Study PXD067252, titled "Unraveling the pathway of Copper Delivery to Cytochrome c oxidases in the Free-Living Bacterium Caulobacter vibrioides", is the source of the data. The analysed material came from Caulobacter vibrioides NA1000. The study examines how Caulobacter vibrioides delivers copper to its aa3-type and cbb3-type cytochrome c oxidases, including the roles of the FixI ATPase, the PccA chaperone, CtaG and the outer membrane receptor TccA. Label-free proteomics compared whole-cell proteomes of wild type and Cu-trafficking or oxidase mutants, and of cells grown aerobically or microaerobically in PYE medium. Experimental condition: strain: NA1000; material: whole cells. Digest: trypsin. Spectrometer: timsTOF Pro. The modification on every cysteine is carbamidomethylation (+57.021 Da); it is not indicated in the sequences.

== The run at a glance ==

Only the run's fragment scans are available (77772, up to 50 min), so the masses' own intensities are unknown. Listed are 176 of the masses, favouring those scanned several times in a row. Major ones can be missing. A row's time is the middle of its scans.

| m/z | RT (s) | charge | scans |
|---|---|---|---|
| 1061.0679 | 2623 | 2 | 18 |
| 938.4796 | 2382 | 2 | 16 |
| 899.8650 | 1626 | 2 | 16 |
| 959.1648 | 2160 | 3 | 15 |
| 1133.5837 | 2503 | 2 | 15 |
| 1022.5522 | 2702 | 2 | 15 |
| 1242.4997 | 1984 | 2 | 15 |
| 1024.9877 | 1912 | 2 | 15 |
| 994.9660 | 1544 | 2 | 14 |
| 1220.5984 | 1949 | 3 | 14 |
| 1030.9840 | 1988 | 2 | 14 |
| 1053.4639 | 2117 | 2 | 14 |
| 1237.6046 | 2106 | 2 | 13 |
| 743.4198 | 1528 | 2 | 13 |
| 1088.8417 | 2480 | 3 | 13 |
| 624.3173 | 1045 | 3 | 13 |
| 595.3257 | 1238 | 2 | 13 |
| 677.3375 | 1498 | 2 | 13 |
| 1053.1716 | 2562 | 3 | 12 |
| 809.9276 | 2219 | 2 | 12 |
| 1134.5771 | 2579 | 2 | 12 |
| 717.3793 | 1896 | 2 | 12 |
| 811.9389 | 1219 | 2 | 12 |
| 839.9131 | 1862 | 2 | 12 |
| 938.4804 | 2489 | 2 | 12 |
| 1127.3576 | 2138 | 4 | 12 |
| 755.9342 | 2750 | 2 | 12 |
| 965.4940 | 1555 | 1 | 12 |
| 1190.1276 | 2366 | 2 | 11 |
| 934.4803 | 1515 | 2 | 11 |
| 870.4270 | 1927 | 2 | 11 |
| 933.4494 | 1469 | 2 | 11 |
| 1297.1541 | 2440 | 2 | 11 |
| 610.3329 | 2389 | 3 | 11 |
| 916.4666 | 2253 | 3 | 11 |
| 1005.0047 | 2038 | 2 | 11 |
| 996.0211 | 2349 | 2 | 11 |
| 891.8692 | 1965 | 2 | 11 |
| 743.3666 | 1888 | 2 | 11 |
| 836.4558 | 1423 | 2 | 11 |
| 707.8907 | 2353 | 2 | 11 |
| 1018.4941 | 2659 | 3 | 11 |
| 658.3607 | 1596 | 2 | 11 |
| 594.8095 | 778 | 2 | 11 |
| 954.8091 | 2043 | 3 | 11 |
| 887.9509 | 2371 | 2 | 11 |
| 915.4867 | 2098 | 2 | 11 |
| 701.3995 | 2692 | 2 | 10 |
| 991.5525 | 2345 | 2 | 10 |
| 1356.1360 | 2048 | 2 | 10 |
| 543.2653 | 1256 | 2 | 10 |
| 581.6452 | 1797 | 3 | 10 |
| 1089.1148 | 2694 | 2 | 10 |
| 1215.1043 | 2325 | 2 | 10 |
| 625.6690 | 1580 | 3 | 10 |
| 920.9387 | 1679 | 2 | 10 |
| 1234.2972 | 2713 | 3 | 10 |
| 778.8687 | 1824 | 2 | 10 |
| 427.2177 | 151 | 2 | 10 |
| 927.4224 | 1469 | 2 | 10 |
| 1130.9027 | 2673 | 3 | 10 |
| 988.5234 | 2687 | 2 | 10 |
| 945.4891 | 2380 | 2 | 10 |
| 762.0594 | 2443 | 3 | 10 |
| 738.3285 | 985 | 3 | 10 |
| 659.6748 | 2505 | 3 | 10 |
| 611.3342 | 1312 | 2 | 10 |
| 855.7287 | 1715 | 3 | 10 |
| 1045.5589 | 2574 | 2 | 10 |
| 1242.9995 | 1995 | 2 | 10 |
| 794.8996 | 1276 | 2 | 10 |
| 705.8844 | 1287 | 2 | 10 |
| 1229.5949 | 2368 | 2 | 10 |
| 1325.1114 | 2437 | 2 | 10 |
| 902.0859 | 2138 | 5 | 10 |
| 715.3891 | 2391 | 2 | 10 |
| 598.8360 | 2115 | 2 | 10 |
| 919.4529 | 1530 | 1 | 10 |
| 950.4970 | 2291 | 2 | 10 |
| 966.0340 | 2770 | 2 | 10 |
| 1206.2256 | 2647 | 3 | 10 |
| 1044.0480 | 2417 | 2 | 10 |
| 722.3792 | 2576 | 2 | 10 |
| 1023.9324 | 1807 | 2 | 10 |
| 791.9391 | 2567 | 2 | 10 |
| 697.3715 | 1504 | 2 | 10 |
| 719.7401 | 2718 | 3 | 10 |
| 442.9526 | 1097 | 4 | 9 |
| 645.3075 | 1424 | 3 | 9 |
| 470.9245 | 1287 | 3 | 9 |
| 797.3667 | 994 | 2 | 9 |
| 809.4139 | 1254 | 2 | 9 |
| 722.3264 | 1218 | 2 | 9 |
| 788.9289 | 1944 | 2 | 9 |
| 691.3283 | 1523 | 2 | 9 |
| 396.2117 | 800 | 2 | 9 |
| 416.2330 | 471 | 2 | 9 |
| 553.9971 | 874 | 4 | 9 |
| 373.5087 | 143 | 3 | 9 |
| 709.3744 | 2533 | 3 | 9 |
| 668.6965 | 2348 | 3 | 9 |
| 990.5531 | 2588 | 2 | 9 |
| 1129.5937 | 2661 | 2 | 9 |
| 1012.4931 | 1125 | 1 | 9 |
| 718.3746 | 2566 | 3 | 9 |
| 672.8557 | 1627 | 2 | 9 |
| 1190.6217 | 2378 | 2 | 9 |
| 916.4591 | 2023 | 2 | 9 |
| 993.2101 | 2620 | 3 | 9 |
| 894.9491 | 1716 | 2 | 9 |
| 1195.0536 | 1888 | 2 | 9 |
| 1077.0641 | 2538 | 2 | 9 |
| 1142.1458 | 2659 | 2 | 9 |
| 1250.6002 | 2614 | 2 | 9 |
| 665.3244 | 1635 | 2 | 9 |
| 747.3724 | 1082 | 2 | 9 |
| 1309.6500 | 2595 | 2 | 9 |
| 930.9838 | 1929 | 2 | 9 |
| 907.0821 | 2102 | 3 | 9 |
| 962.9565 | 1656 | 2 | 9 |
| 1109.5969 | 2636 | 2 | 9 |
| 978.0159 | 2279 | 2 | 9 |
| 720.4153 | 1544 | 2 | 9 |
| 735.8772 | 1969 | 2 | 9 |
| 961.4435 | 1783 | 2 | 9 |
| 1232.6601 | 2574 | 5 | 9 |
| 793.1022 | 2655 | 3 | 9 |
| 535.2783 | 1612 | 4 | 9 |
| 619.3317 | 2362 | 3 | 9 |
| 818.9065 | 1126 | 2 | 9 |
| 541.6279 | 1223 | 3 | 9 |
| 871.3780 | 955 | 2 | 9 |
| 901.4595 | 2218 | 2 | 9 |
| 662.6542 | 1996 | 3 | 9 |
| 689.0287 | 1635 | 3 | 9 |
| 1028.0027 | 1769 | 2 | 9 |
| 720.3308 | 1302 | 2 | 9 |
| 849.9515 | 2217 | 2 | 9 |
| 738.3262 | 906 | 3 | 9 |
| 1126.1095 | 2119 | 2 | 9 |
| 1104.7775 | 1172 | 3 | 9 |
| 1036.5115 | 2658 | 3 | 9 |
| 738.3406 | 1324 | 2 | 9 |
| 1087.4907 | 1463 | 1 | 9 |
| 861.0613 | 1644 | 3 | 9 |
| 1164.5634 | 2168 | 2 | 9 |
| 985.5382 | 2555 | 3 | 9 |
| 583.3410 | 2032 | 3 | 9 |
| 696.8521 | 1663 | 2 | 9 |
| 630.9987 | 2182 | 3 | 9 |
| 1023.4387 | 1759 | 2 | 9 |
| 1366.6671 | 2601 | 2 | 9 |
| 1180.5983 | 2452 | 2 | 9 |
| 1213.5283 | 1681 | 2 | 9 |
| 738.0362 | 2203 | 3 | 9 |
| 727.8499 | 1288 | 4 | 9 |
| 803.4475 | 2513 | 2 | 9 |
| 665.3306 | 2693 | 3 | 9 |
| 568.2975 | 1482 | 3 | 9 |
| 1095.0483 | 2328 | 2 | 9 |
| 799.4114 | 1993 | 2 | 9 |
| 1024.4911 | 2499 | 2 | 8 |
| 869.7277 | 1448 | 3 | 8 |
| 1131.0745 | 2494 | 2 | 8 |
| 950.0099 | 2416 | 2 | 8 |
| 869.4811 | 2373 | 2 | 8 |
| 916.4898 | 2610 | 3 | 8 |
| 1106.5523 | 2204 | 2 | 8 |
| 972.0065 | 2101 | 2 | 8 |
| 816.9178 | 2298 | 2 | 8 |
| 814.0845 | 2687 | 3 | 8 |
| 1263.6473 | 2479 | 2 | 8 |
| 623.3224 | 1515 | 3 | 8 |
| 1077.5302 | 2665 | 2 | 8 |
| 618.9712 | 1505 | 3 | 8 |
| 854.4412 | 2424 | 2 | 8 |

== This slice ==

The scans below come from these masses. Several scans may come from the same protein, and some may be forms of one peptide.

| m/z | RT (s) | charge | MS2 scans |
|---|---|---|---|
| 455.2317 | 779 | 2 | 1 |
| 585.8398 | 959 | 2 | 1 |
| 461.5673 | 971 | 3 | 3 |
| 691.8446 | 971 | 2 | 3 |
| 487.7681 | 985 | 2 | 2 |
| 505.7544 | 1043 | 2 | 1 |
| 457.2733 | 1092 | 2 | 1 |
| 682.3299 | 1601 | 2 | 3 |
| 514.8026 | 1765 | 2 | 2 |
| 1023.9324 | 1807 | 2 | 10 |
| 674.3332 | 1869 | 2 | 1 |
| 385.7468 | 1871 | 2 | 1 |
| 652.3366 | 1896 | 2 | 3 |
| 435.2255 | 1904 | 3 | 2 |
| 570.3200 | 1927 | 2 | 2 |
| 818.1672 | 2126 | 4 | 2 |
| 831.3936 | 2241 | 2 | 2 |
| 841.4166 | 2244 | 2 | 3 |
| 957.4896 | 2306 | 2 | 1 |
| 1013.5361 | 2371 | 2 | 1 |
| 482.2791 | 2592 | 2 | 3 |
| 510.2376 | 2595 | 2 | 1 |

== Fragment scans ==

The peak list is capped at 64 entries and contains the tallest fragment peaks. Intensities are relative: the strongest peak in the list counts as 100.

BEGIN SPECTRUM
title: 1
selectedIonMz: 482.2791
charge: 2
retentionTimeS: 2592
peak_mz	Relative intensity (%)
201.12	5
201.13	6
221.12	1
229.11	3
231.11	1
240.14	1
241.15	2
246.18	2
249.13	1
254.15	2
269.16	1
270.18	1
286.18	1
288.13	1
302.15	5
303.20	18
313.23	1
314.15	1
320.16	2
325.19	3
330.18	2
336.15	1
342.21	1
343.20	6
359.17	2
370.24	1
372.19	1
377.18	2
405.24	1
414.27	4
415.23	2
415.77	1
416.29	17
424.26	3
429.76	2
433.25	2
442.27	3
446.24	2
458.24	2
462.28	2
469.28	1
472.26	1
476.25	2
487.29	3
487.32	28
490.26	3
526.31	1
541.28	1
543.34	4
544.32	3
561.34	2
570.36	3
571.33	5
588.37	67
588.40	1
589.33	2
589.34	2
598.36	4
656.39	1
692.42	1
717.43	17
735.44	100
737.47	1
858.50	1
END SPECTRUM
Explained peaks: 201.12 a2, 229.11 b2, 246.18 y2, 270.18 internal LGV, 286.18 y3-NH3, 302.15 internal FTA-H2O, 303.20 y3, 320.16 internal FTA, 343.20 internal TALG, 416.29 y4, 433.25 internal LFTA, 487.32 y5, 570.36 y6-H2O, 588.37 y6, 717.43 y7-H2O, 735.44 y7
Peptide call: DLFTALGVK
Match confidence: 0.99
Other candidates: none
Source protein: NADH-quinone oxidoreductase (nuoG, A0A0H3C8S6)

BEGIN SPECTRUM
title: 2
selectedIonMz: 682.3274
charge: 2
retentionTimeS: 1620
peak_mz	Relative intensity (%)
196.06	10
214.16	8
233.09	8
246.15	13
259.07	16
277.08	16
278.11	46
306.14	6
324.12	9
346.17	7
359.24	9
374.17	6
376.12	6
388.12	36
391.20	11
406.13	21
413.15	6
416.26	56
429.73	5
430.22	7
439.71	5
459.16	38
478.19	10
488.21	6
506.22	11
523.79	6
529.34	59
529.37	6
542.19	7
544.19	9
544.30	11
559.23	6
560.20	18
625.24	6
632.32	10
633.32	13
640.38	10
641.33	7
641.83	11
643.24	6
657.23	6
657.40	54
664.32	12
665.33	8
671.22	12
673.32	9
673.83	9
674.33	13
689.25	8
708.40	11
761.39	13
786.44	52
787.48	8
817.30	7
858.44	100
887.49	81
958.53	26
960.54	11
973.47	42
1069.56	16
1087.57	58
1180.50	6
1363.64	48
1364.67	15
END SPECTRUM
Explained peaks: 259.07 b2-H2O, 277.08 b2, 359.24 y3, 388.12 b3-H2O, 406.13 b3, 416.26 y4, 459.16 b4-H2O, 529.34 y5, 544.30 y10++, 560.20 b5-H2O, 640.38 y6-NH3, 657.40 y6, 673.32 p-H2O++, 673.83 p-NH3++, 674.33 p-NH3++ M+1, 689.25 b6-H2O, 786.44 y7, 817.30 b7-H2O, 887.49 y8, 958.53 y9, 1069.56 y10-H2O, 1087.57 y10
Peptide call: EM[+15.9949]EATEQLGLAR
Match confidence: 0.99
Other candidates: none
Source protein: Phosphonates-binding protein (CCNA_00367, A0A0H3C4D8)

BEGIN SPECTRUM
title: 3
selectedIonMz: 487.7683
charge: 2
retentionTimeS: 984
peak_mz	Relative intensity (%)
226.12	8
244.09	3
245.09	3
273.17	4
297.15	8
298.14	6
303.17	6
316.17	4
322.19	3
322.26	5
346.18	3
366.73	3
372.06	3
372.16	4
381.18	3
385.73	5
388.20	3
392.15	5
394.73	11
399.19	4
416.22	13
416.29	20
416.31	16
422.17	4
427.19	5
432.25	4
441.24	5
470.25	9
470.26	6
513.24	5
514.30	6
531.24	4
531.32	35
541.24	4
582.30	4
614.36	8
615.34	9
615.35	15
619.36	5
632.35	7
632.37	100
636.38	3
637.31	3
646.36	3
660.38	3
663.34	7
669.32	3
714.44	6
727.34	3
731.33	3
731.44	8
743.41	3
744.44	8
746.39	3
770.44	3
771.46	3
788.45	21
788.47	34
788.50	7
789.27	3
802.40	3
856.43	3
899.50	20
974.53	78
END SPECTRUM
Explained peaks: 244.09 b3, 385.73 y7-H2O++, 394.73 y7++, 416.29 y3, 514.30 y4-NH3, 531.32 y4, 614.36 y5-H2O, 615.34 y5-NH3, 632.37 y5, 669.32 b7-H2O, 731.44 y6, 770.44 y7-H2O, 788.47 y7, 899.50 y8-H2O
Peptide call: GEGVTDKIR
Match confidence: 0.99
Other candidates: none
Source protein: Phosphonates-binding protein (CCNA_00367, A0A0H3C4D8)

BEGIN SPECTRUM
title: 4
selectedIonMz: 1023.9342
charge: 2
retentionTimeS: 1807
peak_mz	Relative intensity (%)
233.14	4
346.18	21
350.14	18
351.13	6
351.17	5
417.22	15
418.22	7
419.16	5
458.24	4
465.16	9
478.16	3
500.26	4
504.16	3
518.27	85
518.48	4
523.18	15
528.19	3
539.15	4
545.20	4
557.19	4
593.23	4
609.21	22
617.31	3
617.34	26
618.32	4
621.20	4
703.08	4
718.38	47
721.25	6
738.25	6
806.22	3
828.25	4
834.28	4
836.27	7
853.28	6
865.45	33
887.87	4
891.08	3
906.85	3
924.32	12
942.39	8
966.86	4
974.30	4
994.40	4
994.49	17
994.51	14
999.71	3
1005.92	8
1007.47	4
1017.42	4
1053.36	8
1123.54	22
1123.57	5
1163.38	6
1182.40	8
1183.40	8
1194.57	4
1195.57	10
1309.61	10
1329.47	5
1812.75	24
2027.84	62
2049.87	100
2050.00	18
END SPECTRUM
Explained peaks: none
Peptide call: no confident match
Seems to contain ions of: YADNGSEDAEEFTVTANGR, charge 2, m/z 1023.43; its peaks: 346.18 y3, 350.14 b3, 417.22 y4, 518.27 y5, 617.34 y6, 718.38 y7, 865.45 y8, 1123.54 y10, 1194.57 y11

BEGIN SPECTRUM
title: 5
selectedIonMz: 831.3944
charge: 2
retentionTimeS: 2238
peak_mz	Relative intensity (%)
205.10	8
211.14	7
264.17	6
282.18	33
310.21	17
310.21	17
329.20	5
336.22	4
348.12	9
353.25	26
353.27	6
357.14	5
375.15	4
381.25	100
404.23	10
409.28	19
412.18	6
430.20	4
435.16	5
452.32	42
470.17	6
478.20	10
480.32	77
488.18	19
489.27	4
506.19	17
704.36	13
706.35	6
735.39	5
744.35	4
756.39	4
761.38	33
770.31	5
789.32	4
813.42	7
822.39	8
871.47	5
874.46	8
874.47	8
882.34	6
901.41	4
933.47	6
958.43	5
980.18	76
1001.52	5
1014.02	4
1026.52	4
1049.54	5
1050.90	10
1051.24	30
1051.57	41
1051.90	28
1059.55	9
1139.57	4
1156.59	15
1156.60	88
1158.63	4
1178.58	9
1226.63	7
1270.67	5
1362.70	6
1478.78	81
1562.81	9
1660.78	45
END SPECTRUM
Explained peaks: 205.10 a2, 329.20 y3, 348.12 b3, 435.16 b4, 478.20 a5, 488.18 b5-H2O, 506.19 b5, 704.36 y6, 706.35 y14-H2O++, 744.35 y7-NH3, 761.38 y7, 770.31 b8-H2O, 822.39 p-H2O++, 874.46 y8, 901.41 b9, 958.43 b10, 1059.55 y10, 1139.57 y11-NH3, 1156.59 y11
Peptide call: TMDSAPGQLGPMFGPR
Match confidence: 0.99
Other candidates: none
Source protein: Rhomboid family protease (CCNA_02710, A0A0H3CBB7)
Further peaks fit a co-eluting peptide: APLVVPPDYALRPPAPGEPRPQELQPESAAR, charge 4, m/z 830.45; its peaks: 282.18 b3, 381.25 b4, 404.23 y4, 480.32 b5, 871.47 y8, 1478.78 y13

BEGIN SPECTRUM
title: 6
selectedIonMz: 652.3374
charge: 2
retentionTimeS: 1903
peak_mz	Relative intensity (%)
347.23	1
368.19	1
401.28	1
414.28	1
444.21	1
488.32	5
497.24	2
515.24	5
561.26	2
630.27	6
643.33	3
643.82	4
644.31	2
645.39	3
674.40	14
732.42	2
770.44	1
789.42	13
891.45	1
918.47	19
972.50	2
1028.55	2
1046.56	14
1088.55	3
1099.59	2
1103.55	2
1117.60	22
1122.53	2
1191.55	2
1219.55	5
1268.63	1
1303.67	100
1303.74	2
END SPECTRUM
Explained peaks: 368.19 b4-H2O, 401.28 y3, 444.21 internal AKED, 488.32 y4, 497.24 b5-H2O, 515.24 b5, 630.27 b6, 643.33 p-H2O++, 643.82 p-NH3++, 674.40 y5, 789.42 y6, 918.47 y7, 1028.55 y8-H2O, 1046.56 y8, 1099.59 y9-H2O, 1117.60 y9, 1303.67 p
Peptide call: GEAKEDWSILR
Match confidence: 0.99
Other candidates: none
Source protein: NADH-quinone oxidoreductase (nuoG, A0A0H3C8S6)

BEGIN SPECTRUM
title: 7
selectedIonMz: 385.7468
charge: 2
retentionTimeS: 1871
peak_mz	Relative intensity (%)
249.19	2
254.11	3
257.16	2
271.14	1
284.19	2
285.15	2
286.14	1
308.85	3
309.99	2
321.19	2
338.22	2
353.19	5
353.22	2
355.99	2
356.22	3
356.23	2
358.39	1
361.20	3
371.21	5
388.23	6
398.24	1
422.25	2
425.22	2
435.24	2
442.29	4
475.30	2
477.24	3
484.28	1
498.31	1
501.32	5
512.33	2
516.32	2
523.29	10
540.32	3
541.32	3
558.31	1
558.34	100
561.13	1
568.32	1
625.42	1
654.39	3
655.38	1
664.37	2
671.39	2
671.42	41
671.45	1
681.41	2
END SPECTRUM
Explained peaks: 257.16 y2-NH3, 284.19 internal LGL, 285.15 internal GLN, 371.21 y3-NH3, 388.23 y3, 398.24 internal LGLN, 484.28 y4-NH3, 501.32 y4, 541.32 y5-NH3, 558.34 y5, 654.39 y6-NH3, 671.42 y6
Peptide call: VLGLNVR
Match confidence: 0.99
Other candidates: none
Source protein: Rhomboid family protease (CCNA_02710, A0A0H3CBB7)

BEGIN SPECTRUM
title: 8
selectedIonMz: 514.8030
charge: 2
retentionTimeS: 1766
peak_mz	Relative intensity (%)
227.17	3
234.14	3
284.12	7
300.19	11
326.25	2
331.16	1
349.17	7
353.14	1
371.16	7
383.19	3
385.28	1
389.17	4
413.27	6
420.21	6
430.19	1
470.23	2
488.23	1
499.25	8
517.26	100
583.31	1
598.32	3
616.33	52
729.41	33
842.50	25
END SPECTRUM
Explained peaks: 227.17 internal II, 234.14 y2, 284.12 internal PAD, 300.19 b3, 326.25 internal VII, 331.16 y3-H2O, 349.17 y3, 371.16 internal PADS, 383.19 internal VPAD, 385.28 a4, 413.27 b4, 420.21 y4, 499.25 y5-H2O, 517.26 y5, 598.32 y6-H2O, 616.33 y6, 729.41 y7, 842.50 y8
Peptide call: SVIIVPADSK
Match confidence: 0.99
Other candidates: none
Source protein: Phosphonates-binding protein (CCNA_00367, A0A0H3C4D8)

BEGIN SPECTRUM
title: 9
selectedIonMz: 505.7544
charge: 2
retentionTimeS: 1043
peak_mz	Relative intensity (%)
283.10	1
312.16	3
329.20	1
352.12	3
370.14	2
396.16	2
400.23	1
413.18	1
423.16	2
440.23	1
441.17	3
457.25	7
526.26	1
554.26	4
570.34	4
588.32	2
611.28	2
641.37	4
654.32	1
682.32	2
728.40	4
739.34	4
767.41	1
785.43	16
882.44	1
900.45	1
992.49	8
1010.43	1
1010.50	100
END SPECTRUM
Explained peaks: 283.10 b3, 312.16 y3-NH3, 329.20 y3, 352.12 b4-H2O, 370.14 b4, 400.23 y4, 413.18 a5, 423.16 b5-H2O, 440.23 y5-NH3, 441.17 b5, 457.25 y5, 526.26 a6, 554.26 b6, 570.34 y6, 611.28 b7, 641.37 y7, 654.32 a8, 682.32 b8, 728.40 y8, 739.34 b9, 767.41 y9-H2O, 785.43 y9, 882.44 y10, 1010.50 p
Peptide call: QD[-18.0106]GSALGAGPR
Match confidence: 0.85
Other candidates: other - 0.15
Source protein: NADH-quinone oxidoreductase (nuoG, A0A0H3C8S6)

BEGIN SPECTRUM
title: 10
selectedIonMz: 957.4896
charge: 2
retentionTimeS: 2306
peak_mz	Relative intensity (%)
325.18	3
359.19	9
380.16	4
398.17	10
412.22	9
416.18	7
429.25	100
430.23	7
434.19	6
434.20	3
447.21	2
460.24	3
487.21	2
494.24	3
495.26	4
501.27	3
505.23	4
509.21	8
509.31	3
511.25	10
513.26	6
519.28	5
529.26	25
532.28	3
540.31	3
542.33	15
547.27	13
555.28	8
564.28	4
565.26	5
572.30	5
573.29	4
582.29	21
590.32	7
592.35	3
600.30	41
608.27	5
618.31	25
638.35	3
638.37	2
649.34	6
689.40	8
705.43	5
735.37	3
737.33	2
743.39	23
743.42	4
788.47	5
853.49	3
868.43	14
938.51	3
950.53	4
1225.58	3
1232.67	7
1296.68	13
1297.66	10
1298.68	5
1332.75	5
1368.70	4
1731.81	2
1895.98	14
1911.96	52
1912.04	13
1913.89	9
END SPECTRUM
Explained peaks: 359.19 internal SGTL, 412.22 y4-NH3, 416.18 b5-H2O, 429.25 y4, 434.19 b5, 509.21 internal PM[+15.9949]TY, 519.28 a6, 529.26 b6-H2O, 542.33 y5, 547.27 b6, 590.32 a7, 618.31 b7, 689.40 y6, 788.47 y7, 1225.58 b12, 1232.67 y11-CH4SO, 1296.68 y11
Peptide call: STSGTLAPM[+15.9949]TYVFIPANK
Match confidence: 0.90
Other candidates: none
Source protein: Phosphonates-binding protein (CCNA_00367, A0A0H3C4D8)

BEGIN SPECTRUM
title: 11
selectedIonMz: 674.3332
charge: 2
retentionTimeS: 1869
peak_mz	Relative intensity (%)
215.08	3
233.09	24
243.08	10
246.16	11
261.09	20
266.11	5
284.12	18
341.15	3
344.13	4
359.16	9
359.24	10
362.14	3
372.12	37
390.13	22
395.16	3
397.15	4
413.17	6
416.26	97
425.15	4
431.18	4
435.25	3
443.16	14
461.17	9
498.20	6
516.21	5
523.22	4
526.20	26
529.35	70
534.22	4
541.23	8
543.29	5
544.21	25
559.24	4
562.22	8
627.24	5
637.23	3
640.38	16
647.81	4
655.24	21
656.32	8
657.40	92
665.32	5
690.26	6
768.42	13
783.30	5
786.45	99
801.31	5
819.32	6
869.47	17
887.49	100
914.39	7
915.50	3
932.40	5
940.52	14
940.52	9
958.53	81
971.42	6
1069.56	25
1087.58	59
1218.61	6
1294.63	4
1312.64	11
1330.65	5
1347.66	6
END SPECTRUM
Compared with scan 2, the neutral mass is about 15.99 Da lighter. The peaks in common include scan 2's y3, y4, y5, y6, y7, y8, y9 and y10. Shifted by that mass: that scan's b2 to 261.09, b3 to 390.13.
Explained peaks: 233.09 a2, 243.08 b2-H2O, 246.16 y2, 261.09 b2, 341.15 internal TEQ-H2O, 359.16 internal TEQ, 359.24 y3, 362.14 a3, 372.12 b3-H2O, 390.13 b3, 416.26 y4, 431.18 internal EATE, 435.25 y8-H2O++, 443.16 b4-H2O, 461.17 b4, 529.35 y5, 534.22 a5, 544.21 b5-H2O, 562.22 b5, 640.38 y6-NH3, 657.40 y6, 665.32 p-H2O++, 786.45 y7, 801.31 b7-H2O, 819.32 b7, 887.49 y8, 914.39 b8-H2O, 932.40 b8, 940.52 y9-H2O, 958.53 y9, 971.42 b9-H2O, 1069.56 y10-H2O, 1087.58 y10, 1218.61 y11, 1347.66 p
Peptide call: EMEATEQLGLAR
Match confidence: 0.99
Other candidates: none
Source protein: Phosphonates-binding protein (CCNA_00367, A0A0H3C4D8)

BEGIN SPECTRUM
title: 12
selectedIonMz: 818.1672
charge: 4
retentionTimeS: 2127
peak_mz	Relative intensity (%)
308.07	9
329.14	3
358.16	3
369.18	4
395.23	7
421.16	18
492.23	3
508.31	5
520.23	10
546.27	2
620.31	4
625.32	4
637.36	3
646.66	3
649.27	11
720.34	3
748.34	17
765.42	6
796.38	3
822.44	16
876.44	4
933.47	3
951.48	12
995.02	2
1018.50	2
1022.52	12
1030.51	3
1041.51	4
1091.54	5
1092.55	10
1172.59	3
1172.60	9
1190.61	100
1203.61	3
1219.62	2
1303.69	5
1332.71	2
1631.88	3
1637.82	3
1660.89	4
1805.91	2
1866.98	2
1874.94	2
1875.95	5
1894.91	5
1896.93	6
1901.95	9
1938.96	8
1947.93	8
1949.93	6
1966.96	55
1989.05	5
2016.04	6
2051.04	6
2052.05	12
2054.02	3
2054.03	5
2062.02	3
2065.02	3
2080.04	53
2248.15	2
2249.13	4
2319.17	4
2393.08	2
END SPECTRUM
Explained peaks: 308.07 b2, 329.14 internal AAEG, 369.18 internal PAAE, 395.23 y3, 421.16 b3, 492.23 a4, 508.31 y4, 520.23 b4, 637.36 y5, 649.27 b5, 720.34 a6, 748.34 b6, 765.42 y6, 822.44 y7, 876.44 b7, 933.47 y8-H2O, 951.48 y8, 1022.52 y9, 1030.51 b9, 1172.60 y11-H2O, 1190.61 y11, 1303.69 y12, 1938.96 a18, 1949.93 b18-NH3, 1966.96 b18, 2016.04 b19-CH4SO, 2052.05 a19, 2062.02 b19-H2O, 2080.04 b19, 2248.15 b21, 2319.17 b22
Peptide call: M[+15.9949]CLVEVKPGPPKPQASCALPAAEGQEIFTK
Match confidence: 0.99
Other candidates: none
Source protein: NADH-quinone oxidoreductase (nuoG, A0A0H3C8S6)

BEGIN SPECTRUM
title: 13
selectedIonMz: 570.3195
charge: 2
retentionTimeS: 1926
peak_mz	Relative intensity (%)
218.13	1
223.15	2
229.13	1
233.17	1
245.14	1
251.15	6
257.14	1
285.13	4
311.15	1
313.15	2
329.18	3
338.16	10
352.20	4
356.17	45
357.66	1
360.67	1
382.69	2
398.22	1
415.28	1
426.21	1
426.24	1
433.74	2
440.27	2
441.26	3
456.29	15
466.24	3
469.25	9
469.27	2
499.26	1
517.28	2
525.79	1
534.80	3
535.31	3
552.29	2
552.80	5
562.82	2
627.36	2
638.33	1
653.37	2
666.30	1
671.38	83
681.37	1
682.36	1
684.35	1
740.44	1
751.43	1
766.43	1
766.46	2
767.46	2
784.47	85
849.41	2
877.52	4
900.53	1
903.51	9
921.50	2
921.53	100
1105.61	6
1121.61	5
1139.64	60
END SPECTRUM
Explained peaks: 223.15 internal HL-CO, 229.13 y2-NH3, 251.15 internal HL, 257.14 internal FH-CO, 285.13 internal FH, 313.15 internal TNP, 329.18 internal LTN, 338.16 b3-H2O, 352.20 internal HLT, 356.17 b3, 382.69 b7-NH3++, 398.22 internal FHL, 441.26 a4, 456.29 y4, 466.24 internal HLTN, 469.25 b4, 499.26 internal FHLT, 534.80 y9++, 535.31 y9++ M+1, 552.29 b5-H2O, 653.37 y6-H2O, 671.38 y6, 684.35 b6, 766.46 y7-H2O, 784.47 y7, 903.51 y8-H2O, 921.53 y8, 1139.64 p
Peptide call: AFHLTNPIAR
Match confidence: 0.99
Other candidates: none
Source protein: NADH-quinone oxidoreductase (nuoG, A0A0H3C8S6)

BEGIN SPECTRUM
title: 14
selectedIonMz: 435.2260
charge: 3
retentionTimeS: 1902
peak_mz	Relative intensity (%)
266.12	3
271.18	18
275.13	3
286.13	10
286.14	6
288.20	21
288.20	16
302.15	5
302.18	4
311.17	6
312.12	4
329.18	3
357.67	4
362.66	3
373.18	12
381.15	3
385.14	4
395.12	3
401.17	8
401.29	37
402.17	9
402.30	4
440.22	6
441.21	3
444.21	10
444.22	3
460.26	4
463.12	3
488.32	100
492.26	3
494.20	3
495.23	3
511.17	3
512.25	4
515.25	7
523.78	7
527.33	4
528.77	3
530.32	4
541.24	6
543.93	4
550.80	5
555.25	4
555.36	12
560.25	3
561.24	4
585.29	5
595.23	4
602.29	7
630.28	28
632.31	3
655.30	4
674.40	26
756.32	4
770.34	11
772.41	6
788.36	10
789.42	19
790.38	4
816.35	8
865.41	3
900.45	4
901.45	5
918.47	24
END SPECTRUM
Same neutral mass as scan 6, in a different charge state and at about the same time. Shared peaks include scan 6's b5, b6, y3, y4, y5, y6 and y7.
Explained peaks: 271.18 y2-NH3, 288.20 y2, 401.29 y3, 444.21 internal AKED, 488.32 y4, 515.25 b5, 523.78 y8++, 630.28 b6, 674.40 y5, 772.41 y6-NH3, 788.36 a7, 789.42 y6, 816.35 b7, 900.45 y7-H2O, 901.45 y7-NH3, 918.47 y7
Peptide call: GEAKEDWSILR
Match confidence: 0.99
Other candidates: none
Source protein: NADH-quinone oxidoreductase (nuoG, A0A0H3C8S6)

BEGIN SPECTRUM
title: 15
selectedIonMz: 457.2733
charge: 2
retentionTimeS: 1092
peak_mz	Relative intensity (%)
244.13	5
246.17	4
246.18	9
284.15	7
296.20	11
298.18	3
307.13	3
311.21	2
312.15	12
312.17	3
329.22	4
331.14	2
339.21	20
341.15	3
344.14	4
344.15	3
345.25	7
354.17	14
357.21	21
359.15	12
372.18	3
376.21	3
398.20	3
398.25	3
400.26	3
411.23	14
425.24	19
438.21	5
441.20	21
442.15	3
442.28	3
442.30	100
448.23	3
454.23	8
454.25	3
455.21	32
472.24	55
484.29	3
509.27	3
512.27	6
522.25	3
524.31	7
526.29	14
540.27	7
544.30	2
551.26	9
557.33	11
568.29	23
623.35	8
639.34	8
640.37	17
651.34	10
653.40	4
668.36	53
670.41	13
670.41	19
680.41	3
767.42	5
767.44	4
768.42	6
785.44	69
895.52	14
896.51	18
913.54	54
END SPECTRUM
Explained peaks: 244.13 b2, 246.18 y2, 296.20 internal PVV, 312.15 internal DPV, 329.22 a3, 339.21 b3-H2O, 345.25 y3, 357.21 b3, 411.23 internal DPVV, 441.20 internal DIDP, 442.30 y4, 454.23 b4-H2O, 455.21 b4-NH3, 472.24 b4, 557.33 y5, 640.37 a6, 651.34 b6-NH3, 653.40 y6-NH3, 668.36 b6, 670.41 y6, 767.42 b7, 768.42 y7-NH3, 785.44 y7, 913.54 p
Peptide call: KDIDPVVK
Match confidence: 0.99
Other candidates: none
Source protein: Phosphonates-binding protein (CCNA_00367, A0A0H3C4D8)

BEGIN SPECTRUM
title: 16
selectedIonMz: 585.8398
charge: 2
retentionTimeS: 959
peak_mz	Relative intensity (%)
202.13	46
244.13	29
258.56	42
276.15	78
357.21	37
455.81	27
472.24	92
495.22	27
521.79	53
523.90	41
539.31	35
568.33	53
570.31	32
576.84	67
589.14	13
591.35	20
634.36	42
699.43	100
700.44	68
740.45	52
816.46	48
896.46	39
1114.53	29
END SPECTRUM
Against scan 15, this peptide measures about 257.13 Da heavier. Recurring here: that scan's b2, b3 and b4. Shifted by that mass: scan 15's y4 to 699.43 (y6 here).
Explained peaks: 244.13 b2, 276.15 y2, 357.21 b3, 472.24 b4, 521.79 y9++, 576.84 p-H2O++, 699.43 y6
Peptide call: KDIDPVVKEK
Match confidence: 0.98
Other candidates: none
Source protein: Phosphonates-binding protein (CCNA_00367, A0A0H3C4D8)

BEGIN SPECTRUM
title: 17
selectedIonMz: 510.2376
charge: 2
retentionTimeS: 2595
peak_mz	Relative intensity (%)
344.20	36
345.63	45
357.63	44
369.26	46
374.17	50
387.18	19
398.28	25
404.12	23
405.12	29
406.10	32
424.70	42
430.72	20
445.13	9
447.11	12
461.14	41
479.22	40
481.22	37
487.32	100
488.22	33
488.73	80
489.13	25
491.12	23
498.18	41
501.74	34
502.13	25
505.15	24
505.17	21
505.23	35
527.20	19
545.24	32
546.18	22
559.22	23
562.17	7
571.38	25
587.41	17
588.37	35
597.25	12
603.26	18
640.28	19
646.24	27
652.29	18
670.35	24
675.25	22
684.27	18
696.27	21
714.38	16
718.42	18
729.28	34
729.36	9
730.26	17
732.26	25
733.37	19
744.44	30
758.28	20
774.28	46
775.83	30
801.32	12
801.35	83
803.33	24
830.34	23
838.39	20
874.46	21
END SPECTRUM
Explained peaks: none
Peptide call: not identified

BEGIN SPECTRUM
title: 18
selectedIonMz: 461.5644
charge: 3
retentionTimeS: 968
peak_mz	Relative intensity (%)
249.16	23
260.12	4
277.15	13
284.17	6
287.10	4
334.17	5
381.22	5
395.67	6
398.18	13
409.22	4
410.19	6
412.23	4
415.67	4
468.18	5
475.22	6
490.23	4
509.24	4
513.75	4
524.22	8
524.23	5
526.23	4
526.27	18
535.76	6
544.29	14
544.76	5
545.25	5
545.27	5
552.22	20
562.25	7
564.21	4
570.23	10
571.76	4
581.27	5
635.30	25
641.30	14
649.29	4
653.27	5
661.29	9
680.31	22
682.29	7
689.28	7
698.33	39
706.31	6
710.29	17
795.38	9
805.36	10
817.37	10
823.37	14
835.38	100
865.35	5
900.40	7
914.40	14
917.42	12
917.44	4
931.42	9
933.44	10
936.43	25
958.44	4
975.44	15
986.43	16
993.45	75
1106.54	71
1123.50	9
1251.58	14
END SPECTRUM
Explained peaks: 249.16 a2, 277.15 b2, 284.17 y2, 409.22 internal LGTH, 412.23 y4, 509.24 y5-NH3, 526.27 y5, 544.76 y11-H2O++, 545.25 y11-NH3++, 545.27 y11-H2O++ M+1, 635.30 y12++, 641.30 y6, 680.31 y7-H2O, 698.33 y7, 817.37 y8-H2O, 835.38 y8, 936.43 y9, 975.44 y10-H2O, 993.45 y10, 1106.54 y11, 1251.58 y12-H2O
Peptide call: IYLGTHGDNGAHK
Match confidence: 0.99
Other candidates: none
Source protein: NADH-quinone oxidoreductase (nuoG, A0A0H3C8S6)

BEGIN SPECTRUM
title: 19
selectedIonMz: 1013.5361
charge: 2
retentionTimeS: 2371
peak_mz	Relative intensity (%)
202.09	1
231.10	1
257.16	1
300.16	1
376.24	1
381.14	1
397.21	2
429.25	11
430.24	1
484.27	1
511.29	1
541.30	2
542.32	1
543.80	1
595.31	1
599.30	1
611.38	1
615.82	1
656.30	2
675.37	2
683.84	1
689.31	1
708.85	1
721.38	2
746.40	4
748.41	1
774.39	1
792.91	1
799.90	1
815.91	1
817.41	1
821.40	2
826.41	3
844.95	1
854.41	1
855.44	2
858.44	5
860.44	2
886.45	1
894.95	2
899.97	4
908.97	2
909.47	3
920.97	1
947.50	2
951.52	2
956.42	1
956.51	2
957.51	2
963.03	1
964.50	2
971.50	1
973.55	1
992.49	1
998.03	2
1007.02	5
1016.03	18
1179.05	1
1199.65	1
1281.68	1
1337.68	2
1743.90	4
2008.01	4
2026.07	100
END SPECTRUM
Relative to scan 10, this peptide measures about 112.09 Da heavier. Recurring here: scan 10's y4 and y5. Moved by the same mass: scan 10's b12 to 1337.68 (b13 here).
Explained peaks: 300.16 b3-NH3, 429.25 y4, 542.32 y5, 675.37 b7, 746.40 b8, 855.44 y16++, 951.52 y8, 1337.68 b13, 2026.07 p
Peptide call: KSTSGTLAPMTYVFIPANK
Match confidence: 0.90
Other candidates: none
Source protein: Phosphonates-binding protein (CCNA_00367, A0A0H3C4D8)

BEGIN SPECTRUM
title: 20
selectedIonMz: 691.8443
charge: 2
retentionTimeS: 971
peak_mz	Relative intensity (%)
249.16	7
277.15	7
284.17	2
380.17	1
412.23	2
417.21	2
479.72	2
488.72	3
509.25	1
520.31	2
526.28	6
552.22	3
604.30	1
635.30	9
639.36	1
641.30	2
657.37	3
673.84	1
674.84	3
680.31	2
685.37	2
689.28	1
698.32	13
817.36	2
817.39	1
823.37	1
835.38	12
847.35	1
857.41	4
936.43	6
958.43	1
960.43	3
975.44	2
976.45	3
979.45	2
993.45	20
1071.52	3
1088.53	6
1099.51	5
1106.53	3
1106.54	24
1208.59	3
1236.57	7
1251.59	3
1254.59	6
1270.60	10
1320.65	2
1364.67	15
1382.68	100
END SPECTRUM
Same neutral mass as scan 18, in a different charge state and at about the same time. The peaks in common include scan 18's y5, y6, y7, y8, y9, y10, y11 and y12++.
Explained peaks: 249.16 a2, 277.15 b2, 284.17 y2, 380.17 internal NGAH, 412.23 y4, 509.25 y5-NH3, 526.28 y5, 635.30 y12++, 641.30 y6, 657.37 a6, 680.31 y7-H2O, 685.37 b6, 698.32 y7, 835.38 y8, 857.41 b8, 936.43 y9, 975.44 y10-H2O, 993.45 y10, 1071.52 a11, 1088.53 y11-H2O, 1099.51 b11, 1106.53 y11, 1208.59 a12, 1236.57 b12, 1251.59 y12-H2O, 1382.68 p
Peptide call: IYLGTHGDNGAHK
Match confidence: 0.99
Other candidates: none
Source protein: NADH-quinone oxidoreductase (nuoG, A0A0H3C8S6)

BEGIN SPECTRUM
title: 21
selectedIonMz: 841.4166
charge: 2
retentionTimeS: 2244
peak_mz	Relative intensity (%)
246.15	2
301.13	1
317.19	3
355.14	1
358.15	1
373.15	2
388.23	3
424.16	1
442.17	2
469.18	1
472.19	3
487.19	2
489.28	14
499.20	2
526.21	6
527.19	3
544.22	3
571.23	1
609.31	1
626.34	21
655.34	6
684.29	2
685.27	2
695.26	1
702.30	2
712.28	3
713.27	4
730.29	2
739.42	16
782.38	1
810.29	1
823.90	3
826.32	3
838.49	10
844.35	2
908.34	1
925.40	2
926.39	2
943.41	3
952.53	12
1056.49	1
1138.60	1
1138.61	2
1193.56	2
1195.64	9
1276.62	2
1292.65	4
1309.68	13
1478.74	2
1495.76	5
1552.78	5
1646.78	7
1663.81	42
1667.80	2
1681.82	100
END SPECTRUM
Explained peaks: 246.15 y2, 301.13 internal WN, 317.19 y3, 355.14 b3-H2O, 358.15 internal GWN, 373.15 b3, 388.23 y4, 469.18 b4-H2O, 472.19 internal NGWN, 487.19 b4, 489.28 y5, 526.21 b5-H2O, 527.19 b5-NH3, 544.22 b5, 609.31 y6-NH3, 626.34 y6, 655.34 y12++, 702.30 a6, 712.28 b6-H2O, 713.27 b6-NH3, 730.29 b6, 739.42 y7, 826.32 b7-H2O, 838.49 y8, 844.35 b7, 925.40 b8-H2O, 926.39 b8-NH3, 943.41 b8, 952.53 y9, 1056.49 b9, 1138.61 y10, 1193.56 b10, 1195.64 y11, 1292.65 y12-NH3, 1309.68 y12, 1478.74 y13-NH3, 1495.76 y13, 1552.78 y14, 1681.82 p
Peptide call: EGWNGWNVLHTAAAR
Match confidence: 0.99
Other candidates: none
Source protein: NADH-quinone oxidoreductase (nuoG, A0A0H3C8S6)

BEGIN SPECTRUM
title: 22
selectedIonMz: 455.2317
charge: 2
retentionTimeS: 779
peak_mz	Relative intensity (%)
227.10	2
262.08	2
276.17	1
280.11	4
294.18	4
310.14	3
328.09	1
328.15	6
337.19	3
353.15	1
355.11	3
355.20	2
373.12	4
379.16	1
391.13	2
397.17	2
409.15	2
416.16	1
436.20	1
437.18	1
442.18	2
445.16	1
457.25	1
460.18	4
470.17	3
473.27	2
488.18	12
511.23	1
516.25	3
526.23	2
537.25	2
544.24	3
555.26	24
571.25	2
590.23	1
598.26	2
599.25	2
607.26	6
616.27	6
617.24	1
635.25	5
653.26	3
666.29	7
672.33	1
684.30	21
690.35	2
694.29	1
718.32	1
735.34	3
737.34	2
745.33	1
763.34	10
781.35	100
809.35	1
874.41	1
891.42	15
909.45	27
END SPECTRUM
Explained peaks: 227.10 internal PE, 262.08 internal TC, 276.17 y2-H2O, 294.18 y2, 328.15 internal PET, 337.19 b3-H2O, 355.20 b3, 373.12 internal ETC-H2O, 391.13 internal ETC, 409.15 internal TCF, 436.20 y3-H2O, 437.18 y3-NH3, 488.18 internal PETC, 537.25 y4-H2O, 555.26 y4, 598.26 b5-H2O, 599.25 b5-NH3, 616.27 b5, 635.25 internal PETCF, 666.29 y5-H2O, 684.30 y5, 735.34 a6, 745.33 b6-H2O, 763.34 b6, 781.35 y6, 909.45 p
Peptide call: KPETCFK
Match confidence: 0.99
Other candidates: none
Source protein: Phosphonates-binding protein (CCNA_00367, A0A0H3C4D8)

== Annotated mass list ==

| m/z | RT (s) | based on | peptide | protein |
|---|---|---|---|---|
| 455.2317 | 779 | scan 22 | KPETCFK | Phosphonates-binding protein (A0A0H3C4D8) |
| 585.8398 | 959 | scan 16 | KDIDPVVKEK | Phosphonates-binding protein (A0A0H3C4D8) |
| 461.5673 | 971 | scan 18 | IYLGTHGDNGAHK | nuoG |
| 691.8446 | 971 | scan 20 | IYLGTHGDNGAHK | nuoG |
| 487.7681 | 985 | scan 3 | GEGVTDKIR | Phosphonates-binding protein (A0A0H3C4D8) |
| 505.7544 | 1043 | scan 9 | QD[-18.0106]GSALGAGPR | nuoG |
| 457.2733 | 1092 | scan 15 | KDIDPVVK | Phosphonates-binding protein (A0A0H3C4D8) |
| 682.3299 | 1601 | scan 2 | EM[+15.9949]EATEQLGLAR | Phosphonates-binding protein (A0A0H3C4D8) |
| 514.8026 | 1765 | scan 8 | SVIIVPADSK | Phosphonates-binding protein (A0A0H3C4D8) |
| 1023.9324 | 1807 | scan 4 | unknown | - |
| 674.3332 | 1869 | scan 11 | EMEATEQLGLAR | Phosphonates-binding protein (A0A0H3C4D8) |
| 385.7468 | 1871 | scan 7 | VLGLNVR | Rhomboid family protease (A0A0H3CBB7) |
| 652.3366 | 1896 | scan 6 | GEAKEDWSILR | nuoG |
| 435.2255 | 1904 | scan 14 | GEAKEDWSILR | nuoG |
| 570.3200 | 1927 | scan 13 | AFHLTNPIAR | nuoG |
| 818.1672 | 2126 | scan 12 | M[+15.9949]CLVEVKPGPPKPQASCALPAAEGQEIFTK | nuoG |
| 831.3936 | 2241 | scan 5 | TMDSAPGQLGPMFGPR | Rhomboid family protease (A0A0H3CBB7) |
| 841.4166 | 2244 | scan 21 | EGWNGWNVLHTAAAR | nuoG |
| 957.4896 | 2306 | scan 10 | STSGTLAPM[+15.9949]TYVFIPANK | Phosphonates-binding protein (A0A0H3C4D8) |
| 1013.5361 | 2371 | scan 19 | KSTSGTLAPMTYVFIPANK | Phosphonates-binding protein (A0A0H3C4D8) |
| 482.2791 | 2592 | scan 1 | DLFTALGVK | nuoG |
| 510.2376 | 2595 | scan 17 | unknown | - |

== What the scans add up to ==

- Scans 1, 6, 9, 12, 13, 14, 18, 20 and 21: 7 peptides of NADH-quinone oxidoreductase (nuoG, A0A0H3C8S6). These scans cover residues 47-76, 326-334, 340-350, 473-487, 534-546, 581-591 and 656-665 of its 686 residues.
- Scans 2, 3, 8, 10, 11, 15, 16, 19 and 22: 8 peptides of Phosphonates-binding protein (CCNA_00367, A0A0H3C4D8). These scans cover residues 123-132, 154-179, 215-223, 240-249 and 293-304 of its 341 residues.
- Scans 5 and 7: 2 peptides of Rhomboid family protease (CCNA_02710, A0A0H3CBB7). These scans cover residues 87-93 and 141-156 of its 218 residues.